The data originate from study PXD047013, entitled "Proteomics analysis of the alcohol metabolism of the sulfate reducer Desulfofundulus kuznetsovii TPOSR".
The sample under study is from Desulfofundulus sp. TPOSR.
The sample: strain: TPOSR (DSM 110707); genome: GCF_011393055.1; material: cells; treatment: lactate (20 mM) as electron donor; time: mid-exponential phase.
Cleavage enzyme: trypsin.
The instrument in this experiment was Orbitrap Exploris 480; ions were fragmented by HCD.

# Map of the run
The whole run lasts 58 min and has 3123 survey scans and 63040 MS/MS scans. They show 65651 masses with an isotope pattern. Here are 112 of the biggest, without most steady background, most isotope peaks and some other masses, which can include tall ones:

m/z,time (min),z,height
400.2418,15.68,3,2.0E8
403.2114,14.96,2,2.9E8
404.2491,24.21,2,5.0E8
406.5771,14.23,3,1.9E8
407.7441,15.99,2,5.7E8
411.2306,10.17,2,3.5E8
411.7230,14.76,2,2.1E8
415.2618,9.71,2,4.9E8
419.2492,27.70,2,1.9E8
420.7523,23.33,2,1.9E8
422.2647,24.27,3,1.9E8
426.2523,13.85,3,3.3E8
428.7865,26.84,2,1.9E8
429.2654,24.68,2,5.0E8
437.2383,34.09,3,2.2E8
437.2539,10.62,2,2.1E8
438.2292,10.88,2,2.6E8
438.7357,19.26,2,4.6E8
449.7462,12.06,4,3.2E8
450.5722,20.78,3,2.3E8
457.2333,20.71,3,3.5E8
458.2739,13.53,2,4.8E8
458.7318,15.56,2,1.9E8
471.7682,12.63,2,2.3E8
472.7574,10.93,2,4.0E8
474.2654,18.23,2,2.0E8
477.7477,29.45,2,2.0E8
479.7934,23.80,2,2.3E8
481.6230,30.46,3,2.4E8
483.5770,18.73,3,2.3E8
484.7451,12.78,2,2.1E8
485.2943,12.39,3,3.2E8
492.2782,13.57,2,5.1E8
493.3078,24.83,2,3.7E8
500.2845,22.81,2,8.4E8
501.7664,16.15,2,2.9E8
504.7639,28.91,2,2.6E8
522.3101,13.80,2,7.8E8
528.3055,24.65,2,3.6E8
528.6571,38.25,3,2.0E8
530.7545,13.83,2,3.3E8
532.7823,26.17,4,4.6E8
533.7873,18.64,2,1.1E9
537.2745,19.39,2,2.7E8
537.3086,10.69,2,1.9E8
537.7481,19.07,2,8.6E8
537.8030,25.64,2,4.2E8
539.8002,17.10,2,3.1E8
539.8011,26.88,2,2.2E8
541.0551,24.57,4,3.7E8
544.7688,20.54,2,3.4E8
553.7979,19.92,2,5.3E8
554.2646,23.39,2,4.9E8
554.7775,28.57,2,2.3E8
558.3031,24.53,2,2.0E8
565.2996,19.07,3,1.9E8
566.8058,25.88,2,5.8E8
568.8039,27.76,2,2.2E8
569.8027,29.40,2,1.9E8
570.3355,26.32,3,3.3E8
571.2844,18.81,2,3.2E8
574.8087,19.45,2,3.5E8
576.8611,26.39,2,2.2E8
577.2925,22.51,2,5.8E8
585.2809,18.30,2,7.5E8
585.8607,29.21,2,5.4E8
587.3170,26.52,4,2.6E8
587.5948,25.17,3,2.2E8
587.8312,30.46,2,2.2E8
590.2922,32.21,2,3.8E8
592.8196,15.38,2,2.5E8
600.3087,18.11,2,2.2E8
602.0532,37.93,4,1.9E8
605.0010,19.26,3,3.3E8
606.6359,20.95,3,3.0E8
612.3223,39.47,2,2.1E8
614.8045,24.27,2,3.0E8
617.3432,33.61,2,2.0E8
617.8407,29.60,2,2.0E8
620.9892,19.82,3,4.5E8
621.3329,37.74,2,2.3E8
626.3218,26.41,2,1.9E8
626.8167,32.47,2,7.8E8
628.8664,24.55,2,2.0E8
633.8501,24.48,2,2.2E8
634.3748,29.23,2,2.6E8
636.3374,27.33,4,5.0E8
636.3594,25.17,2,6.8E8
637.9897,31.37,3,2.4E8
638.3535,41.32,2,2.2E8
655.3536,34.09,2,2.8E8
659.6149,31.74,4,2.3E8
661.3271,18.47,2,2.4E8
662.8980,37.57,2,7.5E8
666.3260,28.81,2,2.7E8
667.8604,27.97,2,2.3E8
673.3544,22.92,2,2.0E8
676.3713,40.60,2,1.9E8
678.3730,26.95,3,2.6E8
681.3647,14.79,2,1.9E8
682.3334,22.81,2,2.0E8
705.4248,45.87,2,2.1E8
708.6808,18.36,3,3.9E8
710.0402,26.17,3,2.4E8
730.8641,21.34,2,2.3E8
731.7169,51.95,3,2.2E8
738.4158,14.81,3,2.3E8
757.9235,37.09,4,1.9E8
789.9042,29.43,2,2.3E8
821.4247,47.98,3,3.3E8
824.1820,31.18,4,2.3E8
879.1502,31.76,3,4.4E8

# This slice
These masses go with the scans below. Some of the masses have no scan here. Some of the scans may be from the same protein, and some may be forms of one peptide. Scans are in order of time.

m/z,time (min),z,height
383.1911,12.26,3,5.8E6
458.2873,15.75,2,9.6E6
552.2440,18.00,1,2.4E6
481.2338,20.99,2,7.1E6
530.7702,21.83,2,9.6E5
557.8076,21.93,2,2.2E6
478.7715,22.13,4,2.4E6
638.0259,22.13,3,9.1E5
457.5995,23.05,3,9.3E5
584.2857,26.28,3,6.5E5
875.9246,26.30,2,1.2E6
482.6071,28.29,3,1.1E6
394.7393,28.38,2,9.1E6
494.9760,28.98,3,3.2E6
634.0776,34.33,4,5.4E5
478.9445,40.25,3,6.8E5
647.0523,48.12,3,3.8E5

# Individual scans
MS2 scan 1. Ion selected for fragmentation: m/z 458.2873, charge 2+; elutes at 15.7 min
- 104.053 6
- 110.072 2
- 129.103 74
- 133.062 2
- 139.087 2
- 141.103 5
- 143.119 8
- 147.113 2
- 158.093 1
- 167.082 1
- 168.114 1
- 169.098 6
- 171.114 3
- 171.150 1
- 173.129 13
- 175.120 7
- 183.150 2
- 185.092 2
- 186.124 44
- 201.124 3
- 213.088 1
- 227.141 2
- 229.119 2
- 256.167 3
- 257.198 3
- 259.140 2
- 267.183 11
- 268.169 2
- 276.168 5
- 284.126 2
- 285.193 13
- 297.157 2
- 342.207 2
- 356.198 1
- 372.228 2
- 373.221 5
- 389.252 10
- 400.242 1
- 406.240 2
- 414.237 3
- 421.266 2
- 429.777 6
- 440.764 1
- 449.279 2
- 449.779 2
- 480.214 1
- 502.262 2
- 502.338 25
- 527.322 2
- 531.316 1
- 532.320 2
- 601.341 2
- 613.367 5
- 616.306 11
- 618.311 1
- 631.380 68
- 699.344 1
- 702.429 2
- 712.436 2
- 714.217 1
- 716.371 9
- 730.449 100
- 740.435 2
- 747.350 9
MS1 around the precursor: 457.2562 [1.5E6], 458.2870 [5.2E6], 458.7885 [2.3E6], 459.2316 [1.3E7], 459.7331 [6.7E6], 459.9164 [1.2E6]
Marked peaks: y1 +R 175.120 | y2 +T 276.168 | y3 +L 389.252 | y4 +L 502.338 | y5 +E 631.380 | y6 +V 730.449 | y7²⁺ +K 429.777 | b2 +GK 186.124 | b3 +V 285.193 | b4 +E 414.237 | b5 +L 527.322 | y1-NH3 158.093 | y2-NH3 259.140 | y3-NH3 372.228 | y5-H2O 613.367 | y6-H2O 712.436 | y7-NH3²⁺ 421.266 | b2-H2O 168.114 | b2-NH3 169.098 | b3-H2O 267.183 | b3-NH3 268.169 | a3 257.198 | p-H2O²⁺ 449.279 | int. VE-CO 201.124 | int. VE 229.119 | int. VEL 342.207
Top hit: GKVELLTR - secure, 99%
Source protein: Transcription attenuation protein MtrB (SAMN02745219_02803, A0A1M6K702, Desulfofundulus thermosubterraneus)

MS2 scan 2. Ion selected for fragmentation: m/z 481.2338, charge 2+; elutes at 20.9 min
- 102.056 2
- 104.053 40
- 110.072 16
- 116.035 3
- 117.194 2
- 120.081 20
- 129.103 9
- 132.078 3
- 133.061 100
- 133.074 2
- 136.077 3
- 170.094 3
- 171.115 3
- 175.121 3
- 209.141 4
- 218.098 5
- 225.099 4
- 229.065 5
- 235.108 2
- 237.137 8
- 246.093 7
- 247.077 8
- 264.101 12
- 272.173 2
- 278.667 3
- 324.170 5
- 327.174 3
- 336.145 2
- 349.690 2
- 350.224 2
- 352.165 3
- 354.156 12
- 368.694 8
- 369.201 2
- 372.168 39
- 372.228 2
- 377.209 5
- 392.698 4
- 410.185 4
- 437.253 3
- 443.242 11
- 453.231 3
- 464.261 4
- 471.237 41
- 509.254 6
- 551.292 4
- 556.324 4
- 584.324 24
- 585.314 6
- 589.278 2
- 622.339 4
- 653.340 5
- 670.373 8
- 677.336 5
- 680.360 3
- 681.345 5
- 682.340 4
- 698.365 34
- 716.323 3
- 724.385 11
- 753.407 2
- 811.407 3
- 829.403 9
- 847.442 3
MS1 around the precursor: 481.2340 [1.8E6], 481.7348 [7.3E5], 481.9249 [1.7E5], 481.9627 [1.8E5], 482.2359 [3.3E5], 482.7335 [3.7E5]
Marked peaks: y1 +N 133.061 | y2 +M 264.101 | b2 +FS 235.108 | b3 +H 372.168 | b4 +V 471.237 | b5 +I 584.324 | b6 +N 698.365 | b6²⁺ 349.690 | b7 +M 829.403 | y1-NH3 116.035 | y2-H2O 246.093 | y2-NH3 247.077 | b3-H2O 354.156 | b4-H2O 453.231 | b6-H2O 680.360 | b6-NH3 681.345 | a4 443.242 | a5 556.324 | a6 670.373 | int. HV-CO 209.141 | int. SH 225.099 | int. HV 237.137 | int. SHV 324.170 | int. SHVI 437.253 | int. HVIN 464.261 | immonium M 104.053 | immonium H 110.072 | immonium F 120.081
Top hit: FSHVINMN - secure, 99%
Source protein: NADH-quinone oxidoreductase subunit I (SAMN02745219_02984, A0A1M6KW33, Desulfofundulus thermosubterraneus)

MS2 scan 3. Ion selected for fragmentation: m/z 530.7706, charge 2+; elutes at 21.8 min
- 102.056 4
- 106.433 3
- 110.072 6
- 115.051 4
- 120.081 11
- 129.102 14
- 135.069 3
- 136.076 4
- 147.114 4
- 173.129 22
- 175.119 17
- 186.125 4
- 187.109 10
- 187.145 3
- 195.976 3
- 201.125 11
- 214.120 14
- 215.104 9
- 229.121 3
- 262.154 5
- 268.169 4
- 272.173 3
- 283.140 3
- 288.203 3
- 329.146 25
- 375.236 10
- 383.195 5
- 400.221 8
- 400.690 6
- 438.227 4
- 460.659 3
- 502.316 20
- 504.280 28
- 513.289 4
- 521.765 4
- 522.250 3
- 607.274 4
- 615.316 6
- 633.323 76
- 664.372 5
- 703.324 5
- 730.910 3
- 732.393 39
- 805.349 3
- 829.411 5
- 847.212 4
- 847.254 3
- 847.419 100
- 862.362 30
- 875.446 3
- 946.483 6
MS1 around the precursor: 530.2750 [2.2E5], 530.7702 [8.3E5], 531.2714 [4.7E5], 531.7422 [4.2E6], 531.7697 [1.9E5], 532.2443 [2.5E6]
Marked peaks: y1 +R 175.119 | y2 +S 262.154 | y3 +L 375.236 | y4 +E 504.280 | y5 +E 633.323 | y6 +V 732.393 | y7 +D 847.419 | y8 +V 946.483 | b2 +GG 115.051 | b3 +V 214.120 | b4 +D 329.146 | y5-H2O 615.316 | y7-H2O 829.411 | a3 186.125 | p-H2O²⁺ 521.765 | p-NH3²⁺ 522.250 | int. LS-CO 173.129 | int. VD-CO 187.109 | int. LS 201.125 | int. VD 215.104 | int. VE 229.121 | immonium E 102.056
Top hit: GGVDVEELSR - secure, 99%
Source protein: Citryl-CoA synthetase large subunit (SAMN02745219_00433, A0A1M6BKV7, Desulfofundulus thermosubterraneus)

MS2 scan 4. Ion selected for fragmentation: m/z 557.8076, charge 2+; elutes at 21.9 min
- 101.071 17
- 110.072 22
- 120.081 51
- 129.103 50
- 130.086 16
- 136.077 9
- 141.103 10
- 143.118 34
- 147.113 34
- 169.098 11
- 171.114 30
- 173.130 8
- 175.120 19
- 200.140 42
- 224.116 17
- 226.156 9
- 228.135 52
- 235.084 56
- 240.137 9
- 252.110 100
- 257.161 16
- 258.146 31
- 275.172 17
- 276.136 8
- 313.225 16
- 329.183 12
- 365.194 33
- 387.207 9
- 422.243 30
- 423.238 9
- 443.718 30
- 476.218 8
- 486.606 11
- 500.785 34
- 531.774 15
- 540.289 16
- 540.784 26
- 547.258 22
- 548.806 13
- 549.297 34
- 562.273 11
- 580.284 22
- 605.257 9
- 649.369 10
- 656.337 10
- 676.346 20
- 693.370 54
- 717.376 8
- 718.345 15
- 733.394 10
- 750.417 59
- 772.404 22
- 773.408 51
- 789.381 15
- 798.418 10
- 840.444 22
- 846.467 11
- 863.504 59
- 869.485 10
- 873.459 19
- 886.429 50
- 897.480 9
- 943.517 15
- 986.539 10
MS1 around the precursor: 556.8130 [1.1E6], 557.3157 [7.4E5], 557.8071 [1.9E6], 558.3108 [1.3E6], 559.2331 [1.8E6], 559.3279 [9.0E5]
Marked peaks: y1 +K 147.113 | y2 +Q 275.172 | y3 +F 422.243 | y5 +NI 649.369 | y6 +T 750.417 | y7 +L 863.504 | y8²⁺ +H 500.785 | b2 +NH 252.110 | b3 +L 365.194 | b5 +TN 580.284 | b6 +I 693.370 | b7 +F 840.444 | y1-H2O 129.103 | y1-NH3 130.086 | y2-H2O 257.161 | y2-NH3 258.146 | y6-NH3 733.394 | y7-NH3 846.467 | b2-NH3 235.084 | b5-H2O 562.273 | b6-NH3 676.346 | a2 224.116 | p-H2O²⁺ 548.806 | p-NH3²⁺ 549.297 | int. NI-CO 200.140 | int. NI 228.135 | int. FQ 276.136 | int. LTN 329.183 | immonium Q 101.071 | immonium H 110.072 | immonium F 120.081
Top hit: NHLTNIFQK - secure, 99%
Source protein: Regulatory protein, luxR family (SAMN02745219_00123, A0A1M6AES6, Desulfofundulus thermosubterraneus)

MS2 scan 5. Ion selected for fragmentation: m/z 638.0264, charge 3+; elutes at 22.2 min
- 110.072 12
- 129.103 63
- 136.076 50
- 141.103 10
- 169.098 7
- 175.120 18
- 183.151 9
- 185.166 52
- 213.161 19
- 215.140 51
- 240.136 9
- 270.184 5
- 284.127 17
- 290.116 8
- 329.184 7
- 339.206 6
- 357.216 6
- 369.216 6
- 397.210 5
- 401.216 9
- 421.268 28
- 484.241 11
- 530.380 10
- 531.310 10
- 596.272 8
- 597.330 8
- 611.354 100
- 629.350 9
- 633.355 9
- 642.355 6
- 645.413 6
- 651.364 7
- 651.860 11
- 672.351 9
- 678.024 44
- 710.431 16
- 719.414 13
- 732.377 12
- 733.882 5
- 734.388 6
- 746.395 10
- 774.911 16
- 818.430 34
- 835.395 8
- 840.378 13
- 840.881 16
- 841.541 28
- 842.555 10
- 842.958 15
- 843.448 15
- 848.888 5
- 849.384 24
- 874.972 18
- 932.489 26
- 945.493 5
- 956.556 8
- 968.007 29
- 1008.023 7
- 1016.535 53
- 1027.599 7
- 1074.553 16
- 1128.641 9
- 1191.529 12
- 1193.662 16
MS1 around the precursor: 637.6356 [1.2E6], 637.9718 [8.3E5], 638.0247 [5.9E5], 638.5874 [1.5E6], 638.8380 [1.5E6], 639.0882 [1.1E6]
Marked peaks: y1 +R 175.120 | y3 +PE 401.216 | y5 +PL 611.354 | y6 +V 710.431 | y10 1193.662 | y10²⁺ 597.330 | y14²⁺ 842.958 | b6 719.414 | b9 +PEE 1074.553 | b11²⁺ +KV 651.364 | y12-H2O²⁺ 733.882 | y12-NH3²⁺ 734.388 | b11-H2O²⁺ 642.355 | int. TVQ 329.184 | int. EKV-H2O 339.206 | int. EKV 357.216 | int. PEEK 484.241 | immonium Y 136.076 | b11²⁺+i 651.860
Top hit: KVTVQYPEEKVPLPER - secure, 99%
Source protein: NADH-quinone oxidoreductase subunit I (SAMN02745219_02984, A0A1M6KW33, Desulfofundulus thermosubterraneus)

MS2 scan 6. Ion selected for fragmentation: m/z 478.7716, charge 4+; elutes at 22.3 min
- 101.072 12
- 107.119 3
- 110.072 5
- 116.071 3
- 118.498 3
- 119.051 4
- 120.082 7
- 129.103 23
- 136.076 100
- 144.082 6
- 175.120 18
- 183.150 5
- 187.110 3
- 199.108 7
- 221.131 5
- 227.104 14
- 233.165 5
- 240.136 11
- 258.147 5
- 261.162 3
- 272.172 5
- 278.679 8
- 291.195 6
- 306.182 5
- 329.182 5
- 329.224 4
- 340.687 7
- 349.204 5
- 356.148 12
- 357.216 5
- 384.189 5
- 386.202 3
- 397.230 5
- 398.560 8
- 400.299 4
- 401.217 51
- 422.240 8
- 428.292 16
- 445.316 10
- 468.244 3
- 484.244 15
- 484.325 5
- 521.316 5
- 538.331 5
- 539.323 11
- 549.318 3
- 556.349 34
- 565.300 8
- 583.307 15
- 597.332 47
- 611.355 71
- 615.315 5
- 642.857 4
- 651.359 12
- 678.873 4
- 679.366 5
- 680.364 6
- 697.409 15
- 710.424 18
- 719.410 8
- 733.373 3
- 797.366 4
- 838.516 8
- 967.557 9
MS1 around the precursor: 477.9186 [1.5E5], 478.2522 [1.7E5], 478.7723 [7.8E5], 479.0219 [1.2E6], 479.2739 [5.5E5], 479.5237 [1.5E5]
The same neutral mass as scan 5, in a different charge state and at about the same time. Shared peaks include that scan's b6, b11²⁺, y1, y3, y5, y6 and y10²⁺.
Marked peaks: y1 +R 175.120 | y3 +PE 401.217 | y5 +PL 611.355 | y5²⁺ 306.182 | y6 +V 710.424 | y7 +K 838.516 | y8 +E 967.557 | y10²⁺ +PE 597.332 | y10³⁺ 398.560 | y11²⁺ +Y 678.873 | b3 +KVT 329.224 | b4 +V 428.292 | b5 +Q 556.349 | b5²⁺ 278.679 | b6 +Y 719.410 | b11²⁺ 651.359 | y3-NH3 384.189 | b5-H2O 538.331 | b5-NH3 539.323 | b11-NH3²⁺ 642.857 | int. PE-CO 199.108 | int. PE 227.104 | int. EK-H2O 240.136 | int. EK 258.147 | int. TVQ 329.182 | int. PEE 356.148 | int. EKV 357.216 | int. PEEK 484.244 | int. PEEKVP 680.364 | immonium Q 101.072 | immonium Y 136.076
Top hit: KVTVQYPEEKVPLPER - secure, 99%
Source protein: NADH-quinone oxidoreductase subunit I (SAMN02745219_02984, A0A1M6KW33, Desulfofundulus thermosubterraneus)

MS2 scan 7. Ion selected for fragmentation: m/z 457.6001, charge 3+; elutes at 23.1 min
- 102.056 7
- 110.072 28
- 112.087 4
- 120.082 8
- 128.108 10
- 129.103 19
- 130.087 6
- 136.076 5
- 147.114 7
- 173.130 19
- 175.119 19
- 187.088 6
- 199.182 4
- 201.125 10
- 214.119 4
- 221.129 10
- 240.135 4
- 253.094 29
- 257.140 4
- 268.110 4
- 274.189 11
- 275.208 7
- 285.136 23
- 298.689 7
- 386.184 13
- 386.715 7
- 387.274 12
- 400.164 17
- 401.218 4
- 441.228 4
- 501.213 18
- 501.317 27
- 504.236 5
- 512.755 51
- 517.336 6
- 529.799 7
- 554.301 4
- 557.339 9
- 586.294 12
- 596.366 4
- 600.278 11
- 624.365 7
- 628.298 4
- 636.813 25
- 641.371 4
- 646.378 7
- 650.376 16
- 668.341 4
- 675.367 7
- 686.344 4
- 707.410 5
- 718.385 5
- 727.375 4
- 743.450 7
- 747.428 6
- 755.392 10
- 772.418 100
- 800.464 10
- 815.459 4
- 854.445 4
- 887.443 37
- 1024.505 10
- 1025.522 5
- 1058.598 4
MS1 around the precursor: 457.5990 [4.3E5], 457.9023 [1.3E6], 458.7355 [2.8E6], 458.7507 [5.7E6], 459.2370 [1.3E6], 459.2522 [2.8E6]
Marked peaks: y1 +K 147.114 | y2 +K 275.208 | y4 +LE 517.336 | y5 +E 646.378 | y6 +T 747.428 | y9²⁺ +RPL 557.339 | y10²⁺ +W 650.376 | b5 624.365 | b7 +TE 854.445 | y1-H2O 129.103 | y1-NH3 130.087 | y10-H2O²⁺ 641.371 | b6-H2O 707.410 | a5 596.366 | immonium E 102.056 | immonium R-NH3 112.087
Top hit: AWRPLTELEKK - probable, 90%
Source protein: Citryl-CoA synthetase large subunit (SAMN02745219_00433, A0A1M6BKV7, Desulfofundulus thermosubterraneus)
Likely also present: VTFHDPC[Propionamide]NLVR (3+, m/z 457.90): y1 175.119 | b2 201.125 | y2 274.189 | y3 387.274 | y4 501.317 | b5 600.278 | y5 675.367 | y6 772.418 | y7 887.443 | y8 1024.505

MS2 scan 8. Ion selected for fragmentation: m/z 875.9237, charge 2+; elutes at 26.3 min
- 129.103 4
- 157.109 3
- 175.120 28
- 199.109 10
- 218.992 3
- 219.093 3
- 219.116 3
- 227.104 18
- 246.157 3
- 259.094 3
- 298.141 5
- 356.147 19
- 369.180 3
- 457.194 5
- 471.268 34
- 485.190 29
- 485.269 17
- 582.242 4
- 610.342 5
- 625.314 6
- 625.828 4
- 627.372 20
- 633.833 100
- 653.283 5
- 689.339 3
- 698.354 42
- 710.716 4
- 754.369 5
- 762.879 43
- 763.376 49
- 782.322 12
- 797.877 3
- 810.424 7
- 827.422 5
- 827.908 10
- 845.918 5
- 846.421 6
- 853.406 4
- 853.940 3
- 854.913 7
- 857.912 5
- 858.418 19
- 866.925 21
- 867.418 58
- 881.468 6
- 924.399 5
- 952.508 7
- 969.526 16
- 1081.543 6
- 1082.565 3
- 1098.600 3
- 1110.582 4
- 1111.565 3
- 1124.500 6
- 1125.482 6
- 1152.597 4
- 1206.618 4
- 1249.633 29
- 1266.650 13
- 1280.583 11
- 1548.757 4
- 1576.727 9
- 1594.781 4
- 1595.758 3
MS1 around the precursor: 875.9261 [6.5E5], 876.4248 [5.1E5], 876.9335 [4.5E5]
Marked peaks: y1 +R 175.120 | y2 +A 246.157 | y5 +PAG 471.268 | y6 +R 627.372 | y10 969.526 | y10²⁺ 485.269 | y13 +PAE 1266.650 | y13²⁺ 633.833 | y14²⁺ +E 698.354 | y15²⁺ +E 762.879 | b2 +PE 227.104 | b3 +E 356.147 | b4 +E 485.190 | b5 +P 582.242 | b6 +A 653.283 | b7 +E 782.322 | b9 +AA 924.399 | b12 +AER 1280.583 | b16 1576.727 | y1-H2O 157.109 | y6-NH3 610.342 | y8-NH3 810.424 | y9-NH3 881.468 | y10-NH3 952.508 | y11-NH3 1081.543 | y13-NH3 1249.633 | y13-NH3²⁺ 625.314 | y15-NH3²⁺ 754.369 | a2 199.109 | a4 457.194 | p-H2O²⁺ 866.925 | p-NH3²⁺ 867.418 | int. EE 259.094 | int. EPA 298.141 | int. PAEA 369.180 | y15²⁺+i 763.376
Top hit: PEEEPAEAAAERPAGAR - secure, 99%
Source protein: NADH-quinone oxidoreductase subunit I (SAMN02745219_02984, A0A1M6KW33, Desulfofundulus thermosubterraneus)

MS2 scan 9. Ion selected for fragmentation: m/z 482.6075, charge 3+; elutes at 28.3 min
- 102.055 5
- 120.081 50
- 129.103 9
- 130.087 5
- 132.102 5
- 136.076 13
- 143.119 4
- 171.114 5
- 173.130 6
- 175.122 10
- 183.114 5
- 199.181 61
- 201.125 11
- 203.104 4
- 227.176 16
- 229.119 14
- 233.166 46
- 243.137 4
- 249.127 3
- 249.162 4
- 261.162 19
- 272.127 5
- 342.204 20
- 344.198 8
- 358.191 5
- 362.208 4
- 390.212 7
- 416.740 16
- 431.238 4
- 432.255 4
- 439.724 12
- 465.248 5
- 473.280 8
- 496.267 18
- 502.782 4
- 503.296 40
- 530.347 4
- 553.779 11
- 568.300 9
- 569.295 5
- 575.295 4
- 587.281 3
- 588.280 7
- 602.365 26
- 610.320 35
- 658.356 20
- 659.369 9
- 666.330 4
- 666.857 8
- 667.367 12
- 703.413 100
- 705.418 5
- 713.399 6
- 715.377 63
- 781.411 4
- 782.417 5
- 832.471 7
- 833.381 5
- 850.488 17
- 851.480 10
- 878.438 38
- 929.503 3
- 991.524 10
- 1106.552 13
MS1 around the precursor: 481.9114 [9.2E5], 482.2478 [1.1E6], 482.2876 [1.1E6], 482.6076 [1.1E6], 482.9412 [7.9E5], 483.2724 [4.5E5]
Marked peaks: y3 +REK 432.255 | y5 +PE 658.356 | y6 +G 715.377 | y6²⁺ 358.191 | y7 +Y 878.438 | y7²⁺ 439.724 | y8 +L 991.524 | y8²⁺ 496.267 | y9 +D 1106.552 | y9²⁺ 553.779 | y10²⁺ +L 610.320 | y11²⁺ +I 666.857 | b2 +II 227.176 | y1-H2O 129.103 | y1-NH3 130.087 | a2 199.181 | int. ILD 342.204 | immonium E 102.055 | immonium Y 136.076
Top hit: IILDLYGPEREK - secure, 99%
Source protein: Putative ABC transport system ATP-binding protein (SAMN02745219_02678, A0A1M6JRC8, Desulfofundulus thermosubterraneus)
Likely also present: LFTVLNTR (2+, m/z 482.29): b2 261.162 | b3 362.208 | y3 390.212 | y4 503.296 | y5 602.365 | y6 703.413

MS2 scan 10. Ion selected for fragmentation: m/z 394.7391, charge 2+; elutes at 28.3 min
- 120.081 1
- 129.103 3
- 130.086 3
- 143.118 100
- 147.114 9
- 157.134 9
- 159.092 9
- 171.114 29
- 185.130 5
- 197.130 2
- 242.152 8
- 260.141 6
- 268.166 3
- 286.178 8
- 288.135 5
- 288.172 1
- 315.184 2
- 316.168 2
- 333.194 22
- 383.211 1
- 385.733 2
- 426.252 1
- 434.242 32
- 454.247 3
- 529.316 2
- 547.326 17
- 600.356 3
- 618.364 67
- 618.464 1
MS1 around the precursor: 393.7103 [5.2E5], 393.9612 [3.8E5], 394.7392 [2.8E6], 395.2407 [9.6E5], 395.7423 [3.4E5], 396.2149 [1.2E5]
Marked peaks: y1 +K 147.114 | y2 +W 333.194 | y3 +T 434.242 | y4 +I 547.326 | y5 +A 618.364 | b2 +GL 171.114 | b3 +A 242.152 | y1-H2O 129.103 | y1-NH3 130.086 | y2-H2O 315.184 | y2-NH3 316.168 | y4-H2O 529.316 | y5-H2O 600.356 | a2 143.118 | p-H2O²⁺ 385.733 | int. LA-CO 157.134 | int. LA 185.130 | int. TW-CO 260.141 | int. AIT-H2O 268.166 | int. AIT 286.178 | int. TW 288.135 | immonium W 159.092
Top hit: GLAITWK - probable, 90%
Source protein: NADH-quinone oxidoreductase subunit I (SAMN02745219_02984, A0A1M6KW33, Desulfofundulus thermosubterraneus)

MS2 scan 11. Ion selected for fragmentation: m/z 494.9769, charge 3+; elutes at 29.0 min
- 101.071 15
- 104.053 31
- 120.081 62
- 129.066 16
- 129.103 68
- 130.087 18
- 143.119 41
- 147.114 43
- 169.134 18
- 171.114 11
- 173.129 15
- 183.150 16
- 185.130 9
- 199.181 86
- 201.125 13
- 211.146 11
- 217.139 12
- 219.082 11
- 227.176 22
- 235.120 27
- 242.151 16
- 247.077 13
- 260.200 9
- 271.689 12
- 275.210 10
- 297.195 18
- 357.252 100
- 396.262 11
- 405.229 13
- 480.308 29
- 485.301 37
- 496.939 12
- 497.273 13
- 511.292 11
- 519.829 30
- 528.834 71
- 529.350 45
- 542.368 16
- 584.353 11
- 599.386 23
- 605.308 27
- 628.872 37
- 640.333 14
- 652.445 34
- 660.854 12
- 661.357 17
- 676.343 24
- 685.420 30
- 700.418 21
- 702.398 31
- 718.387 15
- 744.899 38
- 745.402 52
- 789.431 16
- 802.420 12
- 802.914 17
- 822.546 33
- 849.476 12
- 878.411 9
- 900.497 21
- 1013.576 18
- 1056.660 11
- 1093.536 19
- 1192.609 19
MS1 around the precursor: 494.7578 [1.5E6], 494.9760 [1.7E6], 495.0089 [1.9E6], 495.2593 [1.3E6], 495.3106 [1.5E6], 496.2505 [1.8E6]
Marked peaks: y1 +K 147.114 | y2 +L 260.200 | y3 +P 357.252 | y6 +PVV 652.445 | y8 +GL 822.546 | y9²⁺ +H 480.308 | y10 +P 1056.660 | y10²⁺ 528.834 | y12²⁺ +AE 628.872 | y13²⁺ +L 685.420 | b2 +IL 227.176 | b6 661.357 | b7 +G 718.387 | y1-H2O 129.103 | y1-NH3 130.087 | y11-H2O²⁺ 584.353 | a2 199.181 | int. PHGL 405.229
Top hit: ILAEPHGLPVVPLK - secure, 99%
Source protein: Histidine phosphatase superfamily (Branch 1) (SAMN02745219_00365, A0A1M6BA89, Desulfofundulus thermosubterraneus)

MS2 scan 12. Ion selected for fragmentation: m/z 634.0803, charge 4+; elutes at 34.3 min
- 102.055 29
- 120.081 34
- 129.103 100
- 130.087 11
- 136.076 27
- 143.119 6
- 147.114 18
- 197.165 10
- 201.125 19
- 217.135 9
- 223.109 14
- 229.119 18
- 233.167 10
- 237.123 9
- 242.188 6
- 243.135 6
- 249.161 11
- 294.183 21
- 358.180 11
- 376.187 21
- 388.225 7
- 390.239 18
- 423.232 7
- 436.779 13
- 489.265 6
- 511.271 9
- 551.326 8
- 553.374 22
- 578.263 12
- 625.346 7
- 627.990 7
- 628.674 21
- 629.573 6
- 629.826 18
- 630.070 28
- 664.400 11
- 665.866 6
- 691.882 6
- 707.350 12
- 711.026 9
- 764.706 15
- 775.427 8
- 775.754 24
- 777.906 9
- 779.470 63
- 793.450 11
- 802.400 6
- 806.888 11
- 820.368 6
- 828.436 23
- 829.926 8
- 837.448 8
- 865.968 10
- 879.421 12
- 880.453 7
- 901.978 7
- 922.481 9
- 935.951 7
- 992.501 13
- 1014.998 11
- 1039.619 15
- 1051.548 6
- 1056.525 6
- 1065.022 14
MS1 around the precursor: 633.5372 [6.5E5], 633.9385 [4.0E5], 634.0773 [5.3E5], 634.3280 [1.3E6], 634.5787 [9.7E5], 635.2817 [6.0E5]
Marked peaks: -
Top hit: no reliable match

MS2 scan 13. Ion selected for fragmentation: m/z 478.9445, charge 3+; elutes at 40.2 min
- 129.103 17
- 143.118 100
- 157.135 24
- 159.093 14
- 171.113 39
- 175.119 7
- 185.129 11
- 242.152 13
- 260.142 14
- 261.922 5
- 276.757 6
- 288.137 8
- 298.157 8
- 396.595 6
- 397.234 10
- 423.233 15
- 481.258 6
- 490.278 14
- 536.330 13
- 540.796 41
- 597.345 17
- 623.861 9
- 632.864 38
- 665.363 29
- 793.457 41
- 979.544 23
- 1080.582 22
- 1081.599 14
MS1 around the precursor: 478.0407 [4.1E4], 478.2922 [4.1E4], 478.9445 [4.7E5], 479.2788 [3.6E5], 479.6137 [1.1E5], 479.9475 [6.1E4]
Against scan 10, this peptide measures about 646.35 Da heavier. Shared peaks include scan 10's b2 and b3. Shifted by that mass: that scan's y1 to 793.457 (y6 here), y2 to 979.544 (y7 here), y3 to 1080.582 (y8 here).
Marked peaks: y1 +R 175.119 | y3 +FT 423.233 | y5 +EL 665.363 | y6 +K 793.457 | y6²⁺ 397.234 | y7 +W 979.544 | y7²⁺ 490.278 | y8 +T 1080.582 | y8²⁺ 540.796 | y9²⁺ +I 597.345 | y10²⁺ +A 632.864 | b2 +GL 171.113 | b3 +A 242.152 | y7-H2O²⁺ 481.258 | y10-H2O²⁺ 623.861 | a2 143.118 | int. LA-CO 157.135 | int. LA 185.129 | int. TW-CO 260.142 | int. TW 288.137 | immonium W 159.093
Top hit: GLAITWKELFTR - secure, 99%
Source protein: NADH-quinone oxidoreductase subunit I (SAMN02745219_02984, A0A1M6KW33, Desulfofundulus thermosubterraneus)

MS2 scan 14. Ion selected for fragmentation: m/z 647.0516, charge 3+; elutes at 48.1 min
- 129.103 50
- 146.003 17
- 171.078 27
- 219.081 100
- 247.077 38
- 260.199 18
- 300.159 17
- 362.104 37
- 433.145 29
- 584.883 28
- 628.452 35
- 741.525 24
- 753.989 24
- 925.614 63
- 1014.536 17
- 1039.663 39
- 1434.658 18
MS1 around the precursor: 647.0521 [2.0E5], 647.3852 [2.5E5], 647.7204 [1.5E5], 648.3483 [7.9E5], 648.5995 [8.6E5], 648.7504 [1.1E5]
Marked peaks: y2 +LK 260.199 | y6 628.452 | y7 +I 741.525 | y9 +PS 925.614 | y10 +N 1039.663 | y14²⁺ 753.989 | b2 +DM 247.077 | b3 +D 362.104 | b4 +A 433.145 | b9 1014.536 | y1-H2O 129.103 | a2 219.081 | int. DAL 300.159
Top hit: DMDALILKNPSIALALLK - probable, 90%
Source protein: CRP/FNR family transcriptional regulator, anaerobic regulatory protein (SAMN02745219_01328, A0A1M6EYD7, Desulfofundulus thermosubterraneus)

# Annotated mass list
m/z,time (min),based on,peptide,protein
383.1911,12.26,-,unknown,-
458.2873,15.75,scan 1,GKVELLTR,Transcription attenuation protein MtrB (A0A1M6K702)
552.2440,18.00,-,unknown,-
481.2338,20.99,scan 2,FSHVINMN,NADH-quinone oxidoreductase subunit I (A0A1M6KW33)
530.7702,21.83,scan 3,GGVDVEELSR,Citryl-CoA synthetase large subunit (A0A1M6BKV7)
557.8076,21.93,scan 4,NHLTNIFQK,"Regulatory protein, luxR family (A0A1M6AES6)"
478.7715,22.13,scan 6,KVTVQYPEEKVPLPER,NADH-quinone oxidoreductase subunit I (A0A1M6KW33)
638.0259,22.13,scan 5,KVTVQYPEEKVPLPER,NADH-quinone oxidoreductase subunit I (A0A1M6KW33)
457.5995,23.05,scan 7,AWRPLTELEKK,Citryl-CoA synthetase large subunit (A0A1M6BKV7)
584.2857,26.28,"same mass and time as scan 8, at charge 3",PEEEPAEAAAERPAGAR,NADH-quinone oxidoreductase subunit I (A0A1M6KW33)
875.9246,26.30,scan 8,PEEEPAEAAAERPAGAR,NADH-quinone oxidoreductase subunit I (A0A1M6KW33)
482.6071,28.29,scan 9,IILDLYGPEREK,Putative ABC transport system ATP-binding protein (A0A1M6JRC8)
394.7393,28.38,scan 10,GLAITWK,NADH-quinone oxidoreductase subunit I (A0A1M6KW33)
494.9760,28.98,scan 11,ILAEPHGLPVVPLK,Histidine phosphatase superfamily (Branch 1) (A0A1M6BA89)
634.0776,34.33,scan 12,unknown,-
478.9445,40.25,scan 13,GLAITWKELFTR,NADH-quinone oxidoreductase subunit I (A0A1M6KW33)
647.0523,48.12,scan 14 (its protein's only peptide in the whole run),DMDALILKNPSIALALLK,"CRP/FNR family transcriptional regulator, anaerobic regulatory protein (A0A1M6EYD7) (rests on one peptide)"

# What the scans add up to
- Scans 2, 5, 6, 8, 10 and 13: 5 peptides of NADH-quinone oxidoreductase subunit I (SAMN02745219_02984, A0A1M6KW33, Desulfofundulus thermosubterraneus). These scans cover residues 9-36, 103-110 and 131-147 of its 165 residues.
- Scans 3 and 7: 2 peptides of Citryl-CoA synthetase large subunit (SAMN02745219_00433, A0A1M6BKV7, Desulfofundulus thermosubterraneus). These scans cover residues 122-131 and 233-243 of its 408 residues.